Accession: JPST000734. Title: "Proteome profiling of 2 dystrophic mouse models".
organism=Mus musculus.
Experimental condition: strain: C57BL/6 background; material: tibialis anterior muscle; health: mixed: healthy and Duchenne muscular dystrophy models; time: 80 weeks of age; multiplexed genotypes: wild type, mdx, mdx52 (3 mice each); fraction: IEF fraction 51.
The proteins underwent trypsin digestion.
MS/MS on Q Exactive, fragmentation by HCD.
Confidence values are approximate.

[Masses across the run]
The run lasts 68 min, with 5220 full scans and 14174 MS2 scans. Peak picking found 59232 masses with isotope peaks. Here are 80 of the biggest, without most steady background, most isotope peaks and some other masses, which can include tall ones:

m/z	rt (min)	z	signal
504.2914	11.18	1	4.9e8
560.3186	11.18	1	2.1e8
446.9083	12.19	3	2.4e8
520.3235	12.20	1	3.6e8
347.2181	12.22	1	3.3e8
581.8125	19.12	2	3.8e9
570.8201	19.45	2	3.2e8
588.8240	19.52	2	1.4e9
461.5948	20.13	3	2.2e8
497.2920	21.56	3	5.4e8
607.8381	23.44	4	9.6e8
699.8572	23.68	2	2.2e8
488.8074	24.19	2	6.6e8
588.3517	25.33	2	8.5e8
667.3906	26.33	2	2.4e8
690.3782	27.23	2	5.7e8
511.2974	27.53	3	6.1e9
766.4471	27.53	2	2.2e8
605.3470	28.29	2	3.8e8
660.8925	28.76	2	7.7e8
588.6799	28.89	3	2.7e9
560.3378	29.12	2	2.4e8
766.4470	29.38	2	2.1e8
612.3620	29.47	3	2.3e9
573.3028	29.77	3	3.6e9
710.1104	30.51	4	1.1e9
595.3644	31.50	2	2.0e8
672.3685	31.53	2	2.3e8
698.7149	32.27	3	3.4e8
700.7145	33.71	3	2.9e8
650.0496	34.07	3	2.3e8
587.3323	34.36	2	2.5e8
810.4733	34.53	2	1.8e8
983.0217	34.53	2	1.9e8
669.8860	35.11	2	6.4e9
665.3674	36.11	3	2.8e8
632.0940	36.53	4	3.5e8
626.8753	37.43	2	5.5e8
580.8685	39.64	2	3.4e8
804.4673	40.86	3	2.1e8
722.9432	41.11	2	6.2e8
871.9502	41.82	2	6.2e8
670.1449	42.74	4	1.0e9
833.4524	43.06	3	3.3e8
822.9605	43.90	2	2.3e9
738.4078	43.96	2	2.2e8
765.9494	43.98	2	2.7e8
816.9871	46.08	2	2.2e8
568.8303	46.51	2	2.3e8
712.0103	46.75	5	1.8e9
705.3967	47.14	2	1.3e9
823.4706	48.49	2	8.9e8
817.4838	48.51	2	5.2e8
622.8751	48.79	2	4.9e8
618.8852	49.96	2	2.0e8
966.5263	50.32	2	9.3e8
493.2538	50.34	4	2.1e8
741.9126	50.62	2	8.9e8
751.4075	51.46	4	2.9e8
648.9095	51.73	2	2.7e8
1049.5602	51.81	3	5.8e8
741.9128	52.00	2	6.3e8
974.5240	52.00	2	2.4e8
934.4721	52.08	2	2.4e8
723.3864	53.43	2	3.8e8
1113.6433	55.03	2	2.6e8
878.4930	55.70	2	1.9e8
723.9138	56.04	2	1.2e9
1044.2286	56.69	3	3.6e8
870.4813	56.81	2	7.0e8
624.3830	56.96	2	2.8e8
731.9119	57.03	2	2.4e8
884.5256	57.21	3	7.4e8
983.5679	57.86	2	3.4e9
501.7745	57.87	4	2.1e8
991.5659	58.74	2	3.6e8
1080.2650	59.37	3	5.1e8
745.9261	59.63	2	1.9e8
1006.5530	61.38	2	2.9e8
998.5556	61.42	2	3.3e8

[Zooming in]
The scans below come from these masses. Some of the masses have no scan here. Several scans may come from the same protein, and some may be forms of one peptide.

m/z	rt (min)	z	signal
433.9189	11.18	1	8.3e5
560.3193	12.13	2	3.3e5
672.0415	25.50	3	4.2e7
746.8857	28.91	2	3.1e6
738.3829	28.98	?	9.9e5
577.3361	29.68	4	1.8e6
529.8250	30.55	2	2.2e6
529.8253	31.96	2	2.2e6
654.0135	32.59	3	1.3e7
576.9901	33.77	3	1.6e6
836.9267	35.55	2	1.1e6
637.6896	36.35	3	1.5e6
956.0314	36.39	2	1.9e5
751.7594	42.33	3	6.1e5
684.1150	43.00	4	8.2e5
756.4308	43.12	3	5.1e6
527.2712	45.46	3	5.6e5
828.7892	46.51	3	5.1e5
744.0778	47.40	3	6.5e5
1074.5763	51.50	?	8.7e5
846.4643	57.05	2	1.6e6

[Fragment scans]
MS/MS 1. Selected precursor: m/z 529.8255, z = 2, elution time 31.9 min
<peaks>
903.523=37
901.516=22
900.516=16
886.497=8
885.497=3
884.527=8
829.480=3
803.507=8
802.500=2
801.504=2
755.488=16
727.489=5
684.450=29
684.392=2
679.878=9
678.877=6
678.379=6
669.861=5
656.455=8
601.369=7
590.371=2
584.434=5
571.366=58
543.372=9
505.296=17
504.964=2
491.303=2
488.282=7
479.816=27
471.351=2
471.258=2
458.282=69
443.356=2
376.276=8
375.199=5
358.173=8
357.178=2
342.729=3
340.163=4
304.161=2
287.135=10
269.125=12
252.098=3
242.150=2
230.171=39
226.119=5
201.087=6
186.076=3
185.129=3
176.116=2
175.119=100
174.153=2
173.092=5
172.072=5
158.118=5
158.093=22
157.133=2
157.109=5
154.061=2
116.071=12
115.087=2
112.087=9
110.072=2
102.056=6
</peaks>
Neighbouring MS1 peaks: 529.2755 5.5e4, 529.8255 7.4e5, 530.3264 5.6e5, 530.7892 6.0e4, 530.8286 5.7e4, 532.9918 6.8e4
Peak labels:
175.119: y1+
304.161: y2+
488.282: y4+
601.369: y5+
458.282: b2+
571.366: b3+
755.488: b5+
884.527: b6+
157.109: y1-H2O+
158.093: y1-NH3+
287.135: y2-NH3+
471.258: y4-NH3+
543.372: a3+
727.489: a5+
157.133: internal IA-CO
185.129: internal IA
102.056: immonium E
112.087: immonium R-NH3
230.171: intact tag
Peptide call: [TMT6plex]-DLIAIER, 30%

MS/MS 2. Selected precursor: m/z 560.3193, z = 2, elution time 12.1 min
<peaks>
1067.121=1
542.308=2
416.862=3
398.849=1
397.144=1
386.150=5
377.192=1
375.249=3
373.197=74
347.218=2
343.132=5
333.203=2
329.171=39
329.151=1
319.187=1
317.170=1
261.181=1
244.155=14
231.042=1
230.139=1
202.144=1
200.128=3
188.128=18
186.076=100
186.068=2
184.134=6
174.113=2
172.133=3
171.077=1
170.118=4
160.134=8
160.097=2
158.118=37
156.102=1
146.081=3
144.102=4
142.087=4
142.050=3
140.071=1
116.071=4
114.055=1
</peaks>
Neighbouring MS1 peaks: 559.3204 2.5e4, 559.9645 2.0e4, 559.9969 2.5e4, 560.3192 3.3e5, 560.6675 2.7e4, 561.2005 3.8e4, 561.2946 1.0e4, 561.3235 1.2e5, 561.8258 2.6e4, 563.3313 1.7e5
Peak labels: none made
Peptide call: unassigned

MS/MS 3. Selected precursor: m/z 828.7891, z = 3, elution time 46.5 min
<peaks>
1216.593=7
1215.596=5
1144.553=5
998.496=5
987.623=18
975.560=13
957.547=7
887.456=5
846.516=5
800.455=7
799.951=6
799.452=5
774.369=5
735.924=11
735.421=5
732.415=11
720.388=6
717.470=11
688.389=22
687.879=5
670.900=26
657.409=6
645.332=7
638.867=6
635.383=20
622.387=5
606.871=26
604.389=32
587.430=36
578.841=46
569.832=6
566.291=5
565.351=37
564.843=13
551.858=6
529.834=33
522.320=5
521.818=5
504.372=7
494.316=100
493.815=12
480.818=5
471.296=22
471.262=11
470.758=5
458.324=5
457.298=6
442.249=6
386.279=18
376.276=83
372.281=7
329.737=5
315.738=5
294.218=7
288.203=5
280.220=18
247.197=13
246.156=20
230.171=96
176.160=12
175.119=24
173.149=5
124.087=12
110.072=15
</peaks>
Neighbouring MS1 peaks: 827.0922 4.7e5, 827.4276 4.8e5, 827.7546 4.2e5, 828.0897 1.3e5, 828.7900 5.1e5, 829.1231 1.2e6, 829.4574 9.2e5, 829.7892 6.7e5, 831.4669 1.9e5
Peak labels:
175.119: y1+
246.156: y2+
645.332: y6+
774.369: y7+
887.456: y8+
1144.553: y10+
1215.596: y11+
587.430: b1+
294.218: b1++
471.296: b4++
521.818: b5++
578.841: b6++
635.383: b7++
670.900: b8++
735.421: b9++
799.452: b10++
998.496: y9-NH3+
569.832: b6-H2O++
230.171: intact tag
522.320: b5++ isotope
799.951: b10++ isotope
800.455: b10++ 2nd isotope
1216.593: y11+ isotope
Peptide call: [TMT6plex]-K[TMT6plex]PQETNLAEQLEQAAEAR, 99%
From: ubiquitinyl hydrolase 1 (Usp28, Q8BZ53)

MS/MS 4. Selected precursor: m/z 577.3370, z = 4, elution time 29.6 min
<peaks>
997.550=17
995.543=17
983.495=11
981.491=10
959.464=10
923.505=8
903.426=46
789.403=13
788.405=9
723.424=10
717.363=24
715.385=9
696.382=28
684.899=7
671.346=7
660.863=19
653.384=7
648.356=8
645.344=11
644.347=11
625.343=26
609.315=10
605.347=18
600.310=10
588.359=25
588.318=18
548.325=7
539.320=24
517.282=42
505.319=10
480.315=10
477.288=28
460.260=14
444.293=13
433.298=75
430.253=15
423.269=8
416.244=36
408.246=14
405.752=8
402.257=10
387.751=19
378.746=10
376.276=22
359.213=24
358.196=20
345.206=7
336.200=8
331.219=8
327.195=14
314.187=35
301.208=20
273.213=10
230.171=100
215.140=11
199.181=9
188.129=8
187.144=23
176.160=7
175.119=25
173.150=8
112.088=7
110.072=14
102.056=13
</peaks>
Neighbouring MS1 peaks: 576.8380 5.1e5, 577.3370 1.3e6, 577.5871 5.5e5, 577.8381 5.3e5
Peak labels:
376.276: y1+
433.298: y2+
548.325: y3+
605.347: y4+
539.320: y6++
625.343: y8++
660.863: y9++
696.382: y10++
588.359: b3+
345.206: b4++
588.318: y4-NH3+
336.200: b4-H2O++
102.056: a1+
645.344: internal GDK[TMT6plex]D
230.171: intact tag
Peptide call: ETK[TMT6plex]TLLAAGDK[TMT6plex]DGDGK[TMT6plex], 99%
From: Parvalbumin alpha (Pvalb, P32848)

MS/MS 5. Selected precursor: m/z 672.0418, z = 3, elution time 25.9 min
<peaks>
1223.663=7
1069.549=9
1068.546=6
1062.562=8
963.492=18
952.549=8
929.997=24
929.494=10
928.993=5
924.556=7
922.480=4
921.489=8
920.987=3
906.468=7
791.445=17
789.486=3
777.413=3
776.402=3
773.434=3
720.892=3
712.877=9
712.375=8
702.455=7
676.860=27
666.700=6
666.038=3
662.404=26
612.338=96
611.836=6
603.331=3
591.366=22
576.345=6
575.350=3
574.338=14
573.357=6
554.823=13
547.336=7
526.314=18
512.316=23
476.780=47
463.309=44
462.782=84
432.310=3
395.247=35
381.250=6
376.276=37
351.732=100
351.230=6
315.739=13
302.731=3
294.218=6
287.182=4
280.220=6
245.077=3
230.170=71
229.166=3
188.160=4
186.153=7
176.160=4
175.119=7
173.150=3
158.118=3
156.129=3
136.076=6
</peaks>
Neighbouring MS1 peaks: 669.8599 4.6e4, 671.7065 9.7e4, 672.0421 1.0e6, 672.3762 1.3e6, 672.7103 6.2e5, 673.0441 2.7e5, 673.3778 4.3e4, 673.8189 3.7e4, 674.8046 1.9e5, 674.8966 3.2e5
Peak labels:
376.276: y1+
463.309: y2+
294.218: b1++
702.455: b2+
351.732: b2++
789.486: b3+
395.247: b3++
776.402: b11++
666.038: prec-H2O+++
230.170: intact tag
Peptide call: [TMT6plex]-K[TMT6plex]DSEPGSSASFSK[TMT6plex], 90%
From: mRNA-capping enzyme (Rngtt, O55236)

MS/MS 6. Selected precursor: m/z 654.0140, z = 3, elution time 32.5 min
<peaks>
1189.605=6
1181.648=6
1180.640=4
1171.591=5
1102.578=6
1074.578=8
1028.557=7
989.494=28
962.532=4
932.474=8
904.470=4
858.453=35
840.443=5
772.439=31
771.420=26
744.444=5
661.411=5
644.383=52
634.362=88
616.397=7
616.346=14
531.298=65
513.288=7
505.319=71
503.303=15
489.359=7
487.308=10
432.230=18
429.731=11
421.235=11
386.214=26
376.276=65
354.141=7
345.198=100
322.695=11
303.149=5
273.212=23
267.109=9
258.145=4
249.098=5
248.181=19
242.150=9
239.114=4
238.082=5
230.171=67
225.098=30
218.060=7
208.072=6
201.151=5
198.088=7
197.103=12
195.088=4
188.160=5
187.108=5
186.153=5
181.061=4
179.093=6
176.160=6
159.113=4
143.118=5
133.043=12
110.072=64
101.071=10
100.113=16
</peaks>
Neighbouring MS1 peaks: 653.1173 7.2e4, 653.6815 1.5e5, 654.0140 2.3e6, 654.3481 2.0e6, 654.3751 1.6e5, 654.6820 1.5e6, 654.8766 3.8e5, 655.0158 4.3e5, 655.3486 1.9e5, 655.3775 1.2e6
Peak labels:
376.276: y1+
505.319: y2+
634.362: y3+
771.420: y4+
386.214: y4++
858.453: y5+
429.731: y5++
1028.557: y7+
345.198: b1+
432.230: b2+
531.298: b3+
644.383: b4+
772.439: b5+
932.474: b6+
989.494: b7+
1102.578: b8+
1189.605: b9+
487.308: y2-H2O+
616.346: y3-H2O+
840.443: y5-H2O+
513.288: b3-H2O+
1171.591: b9-H2O+
503.303: a3+
744.444: a5+
1074.578: a8+
159.113: internal SV-CO
187.108: internal SV
197.103: internal SH-CO
218.060: internal C[Carbamidomethyl]G
225.098: internal SH
239.114: internal HE-CO
242.150: internal LQ
249.098: internal HE-H2O
258.145: internal GIS
267.109: internal HE
354.141: internal SHE
101.071: immonium Q
110.072: immonium H
133.043: immonium C(cam)
230.171: intact tag
Peptide call: [TMT6plex]-N[Deamidated]SVLQC[Carbamidomethyl]GISHEEK[TMT6plex], 99%
From: AMP deaminase 1 (Ampd1, Q3V1D3)

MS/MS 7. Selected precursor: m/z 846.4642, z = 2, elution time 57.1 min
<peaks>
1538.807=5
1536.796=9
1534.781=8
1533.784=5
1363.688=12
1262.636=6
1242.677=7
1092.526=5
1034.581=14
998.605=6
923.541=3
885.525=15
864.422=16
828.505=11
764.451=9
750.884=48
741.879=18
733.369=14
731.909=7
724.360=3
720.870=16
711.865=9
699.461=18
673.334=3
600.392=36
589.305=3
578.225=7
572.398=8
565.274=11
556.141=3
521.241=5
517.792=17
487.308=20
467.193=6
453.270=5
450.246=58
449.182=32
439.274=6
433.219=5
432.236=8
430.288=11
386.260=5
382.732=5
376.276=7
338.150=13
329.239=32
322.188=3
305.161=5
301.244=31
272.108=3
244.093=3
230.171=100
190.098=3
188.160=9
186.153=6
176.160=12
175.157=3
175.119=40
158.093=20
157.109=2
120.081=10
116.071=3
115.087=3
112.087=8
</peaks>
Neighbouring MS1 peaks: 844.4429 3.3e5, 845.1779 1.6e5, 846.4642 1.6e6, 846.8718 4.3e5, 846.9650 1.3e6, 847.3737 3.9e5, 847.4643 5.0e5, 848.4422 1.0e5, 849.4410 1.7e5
Peak labels:
175.119: y1+
322.188: y2+
450.246: y3+
565.274: y4+
864.422: y7+
1092.526: y9+
1262.636: y11+
1363.688: y12+
329.239: b1+
430.288: b2+
487.308: b3+
600.392: b4+
699.461: b5+
828.505: b6+
885.525: b7+
998.605: b8+
1242.677: b10+
157.109: y1-H2O+
158.093: y1-NH3+
305.161: y2-NH3+
432.236: y3-H2O+
433.219: y3-NH3+
301.244: a1+
572.398: a4+
244.093: internal DQ
112.087: immonium R-NH3
120.081: immonium F
230.171: intact tag
Peptide call: [TMT6plex]-VTGLVEGLEDQFR, 75%

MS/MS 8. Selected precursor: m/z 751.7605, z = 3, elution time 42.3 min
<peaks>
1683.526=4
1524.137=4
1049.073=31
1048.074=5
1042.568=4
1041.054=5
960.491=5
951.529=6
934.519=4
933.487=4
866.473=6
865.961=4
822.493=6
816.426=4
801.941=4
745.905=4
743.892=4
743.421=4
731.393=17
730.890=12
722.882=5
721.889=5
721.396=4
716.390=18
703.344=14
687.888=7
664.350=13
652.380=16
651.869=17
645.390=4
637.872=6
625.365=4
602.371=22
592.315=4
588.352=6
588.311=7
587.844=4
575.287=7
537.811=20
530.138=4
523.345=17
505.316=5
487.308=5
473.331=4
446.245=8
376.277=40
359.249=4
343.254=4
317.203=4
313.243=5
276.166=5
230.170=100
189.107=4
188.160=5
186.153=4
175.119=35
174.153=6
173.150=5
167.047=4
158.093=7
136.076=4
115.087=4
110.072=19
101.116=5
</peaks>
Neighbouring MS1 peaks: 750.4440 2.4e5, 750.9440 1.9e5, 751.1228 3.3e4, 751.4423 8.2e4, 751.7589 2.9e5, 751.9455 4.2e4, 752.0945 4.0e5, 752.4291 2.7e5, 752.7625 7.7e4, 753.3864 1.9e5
Peak labels:
376.277: y1+
523.345: y2+
652.380: y3+
822.493: y5+
951.529: y6+
317.203: b1+
446.245: b2+
575.287: b3+
703.344: b4+
816.426: b5+
651.869: b7++
716.390: b8++
865.961: b11++
359.249: y1-NH3+
934.519: y6-NH3+
230.170: intact tag
Peptide call: [TMT6plex]-SEEQLK[TMT6plex]EEGIEFK[TMT6plex], 99%
From: Dihydrolipoyl dehydrogenase, mitochondrial (Dld, O08749)

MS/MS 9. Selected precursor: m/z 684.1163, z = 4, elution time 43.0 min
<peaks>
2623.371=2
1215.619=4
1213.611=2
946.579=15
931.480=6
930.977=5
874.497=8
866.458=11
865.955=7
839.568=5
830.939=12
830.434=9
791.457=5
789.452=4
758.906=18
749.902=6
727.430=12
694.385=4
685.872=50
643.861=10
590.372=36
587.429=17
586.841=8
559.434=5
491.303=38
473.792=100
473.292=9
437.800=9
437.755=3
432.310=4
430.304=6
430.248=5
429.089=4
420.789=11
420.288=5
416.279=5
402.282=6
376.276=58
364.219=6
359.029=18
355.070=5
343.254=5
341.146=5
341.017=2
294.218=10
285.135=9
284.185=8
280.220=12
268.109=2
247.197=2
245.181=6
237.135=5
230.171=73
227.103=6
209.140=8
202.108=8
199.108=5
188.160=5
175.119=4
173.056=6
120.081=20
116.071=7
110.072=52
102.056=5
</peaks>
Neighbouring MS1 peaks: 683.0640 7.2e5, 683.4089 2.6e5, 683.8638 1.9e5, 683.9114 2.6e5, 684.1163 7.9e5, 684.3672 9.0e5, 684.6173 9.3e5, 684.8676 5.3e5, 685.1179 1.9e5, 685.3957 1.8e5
Peak labels:
376.276: y1+
491.303: y2+
590.372: y3+
727.430: y4+
364.219: y4++
874.497: y5+
437.755: y5++
587.429: b1+
294.218: b1++
416.279: b3++
946.579: b4+
473.792: b4++
586.841: b6++
643.861: b7++
694.385: b8++
758.906: b9++
830.434: b10++
865.955: b11++
473.292: y2-H2O+
685.872: b8-NH3++
749.902: b9-H2O++
559.434: a1+
199.108: internal PE-CO
209.140: internal HV-CO
227.103: internal PE
237.135: internal HV
285.135: internal FH
341.146: internal PEN
102.056: immonium E
110.072: immonium H
120.081: immonium F
230.171: intact tag
830.939: b10++ isotope
866.458: b11++ isotope
Peptide call: [TMT6plex]-K[TMT6plex]PFDPENTEE[Methyl]AEFHVDK[TMT6plex], 85%
From: Alpha-1-antitrypsin 1-2 (Serpina1b, P22599)

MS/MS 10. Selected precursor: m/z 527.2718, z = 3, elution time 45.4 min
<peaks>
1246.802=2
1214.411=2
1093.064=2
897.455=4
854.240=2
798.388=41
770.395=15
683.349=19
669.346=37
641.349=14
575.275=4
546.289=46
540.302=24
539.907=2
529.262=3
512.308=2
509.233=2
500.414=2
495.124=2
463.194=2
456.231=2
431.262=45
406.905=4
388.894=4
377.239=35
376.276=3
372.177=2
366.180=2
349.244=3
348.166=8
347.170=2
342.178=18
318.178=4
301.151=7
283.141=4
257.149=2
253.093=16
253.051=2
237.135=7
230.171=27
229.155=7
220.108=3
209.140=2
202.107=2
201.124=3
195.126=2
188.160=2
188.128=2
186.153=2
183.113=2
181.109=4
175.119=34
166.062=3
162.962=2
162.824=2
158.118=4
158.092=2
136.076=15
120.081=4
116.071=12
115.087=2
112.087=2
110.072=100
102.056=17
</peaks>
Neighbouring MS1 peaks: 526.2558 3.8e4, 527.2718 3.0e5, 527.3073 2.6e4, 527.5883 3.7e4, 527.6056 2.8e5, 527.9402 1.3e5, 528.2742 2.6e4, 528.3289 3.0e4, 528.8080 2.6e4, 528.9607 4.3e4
Peak labels:
175.119: y1+
318.178: y2+
431.262: y3+
546.289: y4+
683.349: y5+
342.178: y5++
456.231: y7++
377.239: b1+
540.302: b2+
669.346: b3+
798.388: b4+
897.455: b5+
575.275: b7++
158.092: y1-NH3+
301.151: y2-NH3+
529.262: y4-NH3+
349.244: a1+
512.308: a2+
641.349: a3+
770.395: a4+
209.140: internal VH-CO
229.155: internal LE[Methyl]-CO
237.135: internal VH
253.093: internal HD
257.149: internal LE[Methyl]
348.166: internal EVH-H2O
366.180: internal EVH
372.177: internal DLE[Methyl]
509.233: internal HDLE[Methyl]
102.056: immonium E
110.072: immonium H
112.087: immonium R-NH3
120.081: immonium F
136.076: immonium Y
230.171: intact tag
Peptide call: [TMT6plex]-FYEEVHDLE[Methyl]R, 90%
From: Nucleosome assembly protein 1-like 1 (Nap1l1, P28656) (or a close relative)

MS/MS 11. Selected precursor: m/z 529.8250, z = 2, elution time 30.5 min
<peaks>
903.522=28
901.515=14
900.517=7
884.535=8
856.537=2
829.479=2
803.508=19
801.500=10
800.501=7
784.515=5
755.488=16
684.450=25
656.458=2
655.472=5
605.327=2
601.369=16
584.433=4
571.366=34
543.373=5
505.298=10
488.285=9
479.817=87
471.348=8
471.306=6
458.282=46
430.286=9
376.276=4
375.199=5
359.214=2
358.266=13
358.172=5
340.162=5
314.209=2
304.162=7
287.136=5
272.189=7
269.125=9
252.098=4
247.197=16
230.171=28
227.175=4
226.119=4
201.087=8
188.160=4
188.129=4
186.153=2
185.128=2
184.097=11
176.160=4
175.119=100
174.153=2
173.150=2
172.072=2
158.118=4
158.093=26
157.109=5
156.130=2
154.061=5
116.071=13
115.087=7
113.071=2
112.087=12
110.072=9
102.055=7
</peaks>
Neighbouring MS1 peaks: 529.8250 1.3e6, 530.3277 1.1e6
Peak labels:
175.119: y1+
304.162: y2+
488.285: y4+
601.369: y5+
458.282: b2+
571.366: b3+
755.488: b5+
884.535: b6+
157.109: y1-H2O+
158.093: y1-NH3+
287.136: y2-NH3+
430.286: a2+
543.373: a3+
856.537: a6+
102.055: immonium E
112.087: immonium R-NH3
230.171: intact tag
Peptide call: [TMT6plex]-DLIAIER, 25%

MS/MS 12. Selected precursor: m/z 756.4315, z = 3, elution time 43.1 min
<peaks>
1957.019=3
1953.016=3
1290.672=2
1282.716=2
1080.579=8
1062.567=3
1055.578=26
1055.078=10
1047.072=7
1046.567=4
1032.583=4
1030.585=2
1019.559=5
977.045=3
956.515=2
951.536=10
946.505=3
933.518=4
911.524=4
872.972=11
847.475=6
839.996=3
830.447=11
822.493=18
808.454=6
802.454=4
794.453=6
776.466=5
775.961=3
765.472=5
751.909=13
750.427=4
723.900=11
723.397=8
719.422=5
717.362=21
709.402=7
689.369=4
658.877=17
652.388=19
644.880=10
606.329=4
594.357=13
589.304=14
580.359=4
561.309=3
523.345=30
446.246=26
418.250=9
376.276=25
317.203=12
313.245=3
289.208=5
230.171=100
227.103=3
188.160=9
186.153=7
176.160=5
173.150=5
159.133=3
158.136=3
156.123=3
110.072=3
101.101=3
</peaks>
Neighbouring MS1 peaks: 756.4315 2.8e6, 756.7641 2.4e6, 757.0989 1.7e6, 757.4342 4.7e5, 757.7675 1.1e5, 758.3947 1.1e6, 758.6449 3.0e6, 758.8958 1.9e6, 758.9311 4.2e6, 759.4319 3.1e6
Compared with scan 8, this peptide measures about 14.01 Da heavier. The peaks in common include scan 8's b1+, b2+, y1+, y2+, y3+, y5+ and y6+. Shifted by that mass, divided by the ion's charge: that scan's b3+ to 589.304, b4+ to 717.362, b5+ to 830.447, b7++ to 658.877, b8++ to 723.397.
Peak labels:
376.276: y1+
523.345: y2+
652.388: y3+
765.472: y4+
822.493: y5+
951.536: y6+
1080.579: y7+
719.422: y8++
775.961: y9++
839.996: y10++
911.524: y11++
317.203: b1+
446.246: b2+
589.304: b3+
717.362: b4+
830.447: b5+
594.357: b6++
658.877: b7++
723.397: b8++
751.909: b9++
808.454: b10++
872.972: b11++
946.505: b12++
933.518: y6-H2O+
1062.567: y7-H2O+
289.208: a1+
418.250: a2+
561.309: a3+
689.369: a4+
802.454: a5+
750.427: prec-H2O+++
230.171: intact tag
723.900: b8++ isotope
776.466: y9++ isotope
Peptide call: [TMT6plex]-SEE[Methyl]QLK[TMT6plex]EEGIEFK[TMT6plex], 90%
From: Dihydrolipoyl dehydrogenase, mitochondrial (Dld, O08749)

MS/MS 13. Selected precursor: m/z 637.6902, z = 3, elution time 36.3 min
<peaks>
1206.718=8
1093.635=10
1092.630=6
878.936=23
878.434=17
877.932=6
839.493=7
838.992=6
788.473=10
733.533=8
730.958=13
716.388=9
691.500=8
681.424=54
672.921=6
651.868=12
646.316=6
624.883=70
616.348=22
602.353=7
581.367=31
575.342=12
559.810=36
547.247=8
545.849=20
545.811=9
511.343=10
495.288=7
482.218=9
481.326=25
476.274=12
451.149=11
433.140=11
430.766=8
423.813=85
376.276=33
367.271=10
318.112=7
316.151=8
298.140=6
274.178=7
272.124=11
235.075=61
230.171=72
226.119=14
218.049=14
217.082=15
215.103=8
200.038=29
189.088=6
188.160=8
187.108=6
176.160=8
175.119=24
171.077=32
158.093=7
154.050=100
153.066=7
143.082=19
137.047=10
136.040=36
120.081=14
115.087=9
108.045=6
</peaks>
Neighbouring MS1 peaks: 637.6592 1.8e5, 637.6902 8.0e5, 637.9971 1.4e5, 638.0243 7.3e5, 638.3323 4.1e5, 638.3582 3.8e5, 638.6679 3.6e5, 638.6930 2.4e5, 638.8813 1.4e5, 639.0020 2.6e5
Peak labels:
376.276: y1+
733.533: y2+
367.271: y2++
423.813: y3++
481.326: y4++
545.849: y5++
581.367: y6++
624.883: y7++
681.424: y8++
730.958: y9++
788.473: y10++
838.992: y11++
235.075: b2+
451.149: b4+
171.077: b2-CH4SO+
272.124: b3-CH4SO+
318.112: b3-H2O+
433.140: b4-H2O+
298.140: internal TDV-H2O
316.151: internal TDV
230.171: intact tag
839.493: y11++ isotope
Peptide call: SM[Oxidation]TDVLSAEDIK[TMT6plex]K[TMT6plex], 99%
From: Parvalbumin alpha (Pvalb, P32848)

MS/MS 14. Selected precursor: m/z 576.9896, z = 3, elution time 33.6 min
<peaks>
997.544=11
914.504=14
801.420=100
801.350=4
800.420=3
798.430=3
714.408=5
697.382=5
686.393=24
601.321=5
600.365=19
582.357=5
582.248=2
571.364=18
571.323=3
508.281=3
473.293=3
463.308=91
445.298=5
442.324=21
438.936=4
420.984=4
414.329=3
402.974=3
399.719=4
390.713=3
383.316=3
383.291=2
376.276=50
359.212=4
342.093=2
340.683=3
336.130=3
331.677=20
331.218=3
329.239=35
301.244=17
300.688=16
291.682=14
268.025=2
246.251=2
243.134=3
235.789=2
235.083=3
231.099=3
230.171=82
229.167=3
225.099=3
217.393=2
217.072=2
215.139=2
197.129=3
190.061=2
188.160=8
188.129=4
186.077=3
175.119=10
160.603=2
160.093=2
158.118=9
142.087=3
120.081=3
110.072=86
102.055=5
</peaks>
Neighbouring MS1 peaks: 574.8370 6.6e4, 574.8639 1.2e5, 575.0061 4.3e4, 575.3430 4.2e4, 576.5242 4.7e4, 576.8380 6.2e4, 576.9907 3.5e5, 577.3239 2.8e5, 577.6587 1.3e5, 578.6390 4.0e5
Peak labels:
376.276: y1+
463.308: y2+
600.365: y3+
300.688: y3++
714.408: y4+
329.239: b1+
442.324: b2+
571.364: b3+
686.393: b4+
801.420: b5+
914.504: b6+
445.298: y2-H2O+
582.357: y3-H2O+
291.682: y3-H2O++
697.382: y4-NH3+
798.430: y5-NH3+
399.719: y5-NH3++
997.544: b7-H2O+
301.244: a1+
414.329: a2+
197.129: internal IT-H2O
215.139: internal IT
225.099: internal HS
243.134: internal LE
102.055: immonium E
110.072: immonium H
230.171: intact tag
Peptide call: [TMT6plex]-VLEDDITNHSK[TMT6plex], 99%
From: Dystonin (Dst, S4R1P5)

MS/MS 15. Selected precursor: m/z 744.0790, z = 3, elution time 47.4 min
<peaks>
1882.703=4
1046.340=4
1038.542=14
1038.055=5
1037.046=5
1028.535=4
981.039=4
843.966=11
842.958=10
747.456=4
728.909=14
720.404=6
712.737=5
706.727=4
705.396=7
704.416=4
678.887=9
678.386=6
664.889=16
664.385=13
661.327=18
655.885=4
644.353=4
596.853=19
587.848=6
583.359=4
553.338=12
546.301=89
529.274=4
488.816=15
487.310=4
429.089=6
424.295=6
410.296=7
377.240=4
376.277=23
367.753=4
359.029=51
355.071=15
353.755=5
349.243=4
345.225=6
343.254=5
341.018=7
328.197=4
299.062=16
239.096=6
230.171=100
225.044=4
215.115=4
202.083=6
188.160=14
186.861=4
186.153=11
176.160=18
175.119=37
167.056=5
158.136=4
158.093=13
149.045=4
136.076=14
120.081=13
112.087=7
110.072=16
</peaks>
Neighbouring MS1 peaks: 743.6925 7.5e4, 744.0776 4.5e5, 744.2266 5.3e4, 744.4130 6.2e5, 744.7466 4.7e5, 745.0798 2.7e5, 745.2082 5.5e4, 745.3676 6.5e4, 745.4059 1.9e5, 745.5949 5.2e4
Peak labels:
175.119: y1+
345.225: y3+
546.301: y5+
661.327: y6+
377.240: b1+
367.753: b2++
424.295: b3++
488.816: b4++
553.338: b5++
596.853: b6++
678.386: b7++
728.909: b8++
842.958: b10++
158.093: y1-NH3+
215.115: y2-NH3+
328.197: y3-NH3+
529.274: y5-NH3+
587.848: b6-H2O++
349.243: a1+
202.083: internal SN
112.087: immonium R-NH3
120.081: immonium F
136.076: immonium Y
230.171: intact tag
678.887: b7++ isotope
Peptide call: [TMT6plex]-FK[TMT6plex]IEESYTLN[Deamidated]SNLGR, 99%
From: Leukocyte elastase inhibitor A (Serpinb1a, Q9D154)

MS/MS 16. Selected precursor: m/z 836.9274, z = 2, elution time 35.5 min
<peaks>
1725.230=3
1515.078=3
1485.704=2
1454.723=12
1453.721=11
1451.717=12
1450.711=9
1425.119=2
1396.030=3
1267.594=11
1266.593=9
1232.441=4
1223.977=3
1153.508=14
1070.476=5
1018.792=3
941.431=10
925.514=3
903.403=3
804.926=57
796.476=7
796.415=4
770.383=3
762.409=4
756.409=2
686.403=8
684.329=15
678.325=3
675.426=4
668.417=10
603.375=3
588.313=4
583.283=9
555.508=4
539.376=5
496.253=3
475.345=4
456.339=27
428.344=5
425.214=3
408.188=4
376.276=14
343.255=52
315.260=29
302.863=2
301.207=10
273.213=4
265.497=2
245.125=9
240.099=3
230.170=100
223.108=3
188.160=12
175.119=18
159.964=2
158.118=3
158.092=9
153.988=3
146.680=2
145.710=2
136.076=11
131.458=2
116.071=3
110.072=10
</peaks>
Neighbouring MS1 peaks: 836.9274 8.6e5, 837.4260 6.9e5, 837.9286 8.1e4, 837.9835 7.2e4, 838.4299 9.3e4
Peak labels:
175.119: y1+
425.214: y3+
496.253: y4+
583.283: y5+
684.329: y6+
941.431: y8+
1070.476: y9+
343.255: b1+
456.339: b2+
603.375: b3+
158.092: y1-NH3+
245.125: y2-NH3+
408.188: y3-NH3+
1153.508: y10-CH4SO+
1266.593: y11-CH4SO+
539.376: b3-CH4SO+
668.417: b4-CH4SO+
796.476: b5-CH4SO+
925.514: b6-CH4SO+
315.260: a1+
428.344: a2+
804.926: prec-CH4SO++
136.076: immonium Y
230.170: intact tag
1267.594: y11-CH4SO+ isotope
Peptide call: [TMT6plex]-LLM[Oxidation]EQETSAYSR, 99%
From: Peroxisomal membrane protein 11B (Pex11b, Q9Z210)

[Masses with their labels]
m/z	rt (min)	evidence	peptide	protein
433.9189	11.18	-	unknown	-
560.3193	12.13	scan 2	unknown	-
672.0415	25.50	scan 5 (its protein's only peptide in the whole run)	[TMT6plex]-K[TMT6plex]DSEPGSSASFSK[TMT6plex]	Rngtt (rests on one peptide)
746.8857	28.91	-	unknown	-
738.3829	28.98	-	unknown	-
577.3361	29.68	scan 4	ETK[TMT6plex]TLLAAGDK[TMT6plex]DGDGK[TMT6plex]	Pvalb
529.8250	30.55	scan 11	[TMT6plex]-DLIAIER (only a guess)	-
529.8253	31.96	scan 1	[TMT6plex]-DLIAIER (only a guess)	-
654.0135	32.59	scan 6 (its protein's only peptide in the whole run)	[TMT6plex]-N[Deamidated]SVLQC[Carbamidomethyl]GISHEEK[TMT6plex]	Ampd1 (rests on one peptide)
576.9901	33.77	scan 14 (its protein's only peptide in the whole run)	[TMT6plex]-VLEDDITNHSK[TMT6plex]	Dst (rests on one peptide)
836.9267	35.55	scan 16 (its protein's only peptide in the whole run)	[TMT6plex]-LLM[Oxidation]EQETSAYSR	Pex11b (rests on one peptide)
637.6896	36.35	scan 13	SM[Oxidation]TDVLSAEDIK[TMT6plex]K[TMT6plex]	Pvalb
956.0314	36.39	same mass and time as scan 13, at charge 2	SM[Oxidation]TDVLSAEDIK[TMT6plex]K[TMT6plex]	Pvalb
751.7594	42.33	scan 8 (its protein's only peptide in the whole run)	[TMT6plex]-SEEQLK[TMT6plex]EEGIEFK[TMT6plex]	Dld (rests on one peptide)
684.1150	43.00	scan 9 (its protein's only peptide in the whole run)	[TMT6plex]-K[TMT6plex]PFDPENTEE[Methyl]AEFHVDK[TMT6plex]	Serpina1b (rests on one peptide)
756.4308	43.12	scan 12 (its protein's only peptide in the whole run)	[TMT6plex]-SEE[Methyl]QLK[TMT6plex]EEGIEFK[TMT6plex]	Dld (rests on one peptide)
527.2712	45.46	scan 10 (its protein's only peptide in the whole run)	[TMT6plex]-FYEEVHDLE[Methyl]R	Nap1l1 (or a close relative) (rests on one peptide)
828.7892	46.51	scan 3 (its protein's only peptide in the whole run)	[TMT6plex]-K[TMT6plex]PQETNLAEQLEQAAEAR	Usp28 (rests on one peptide)
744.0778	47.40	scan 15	[TMT6plex]-FK[TMT6plex]IEESYTLN[Deamidated]SNLGR	Serpinb1a
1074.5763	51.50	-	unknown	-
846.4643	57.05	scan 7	[TMT6plex]-VTGLVEGLEDQFR (uncertain)	-

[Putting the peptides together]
- Scans 4 and 13: 2 peptides of Parvalbumin alpha (Pvalb, P32848). These scans cover residues 2-14 and 82-97 of its 110 residues.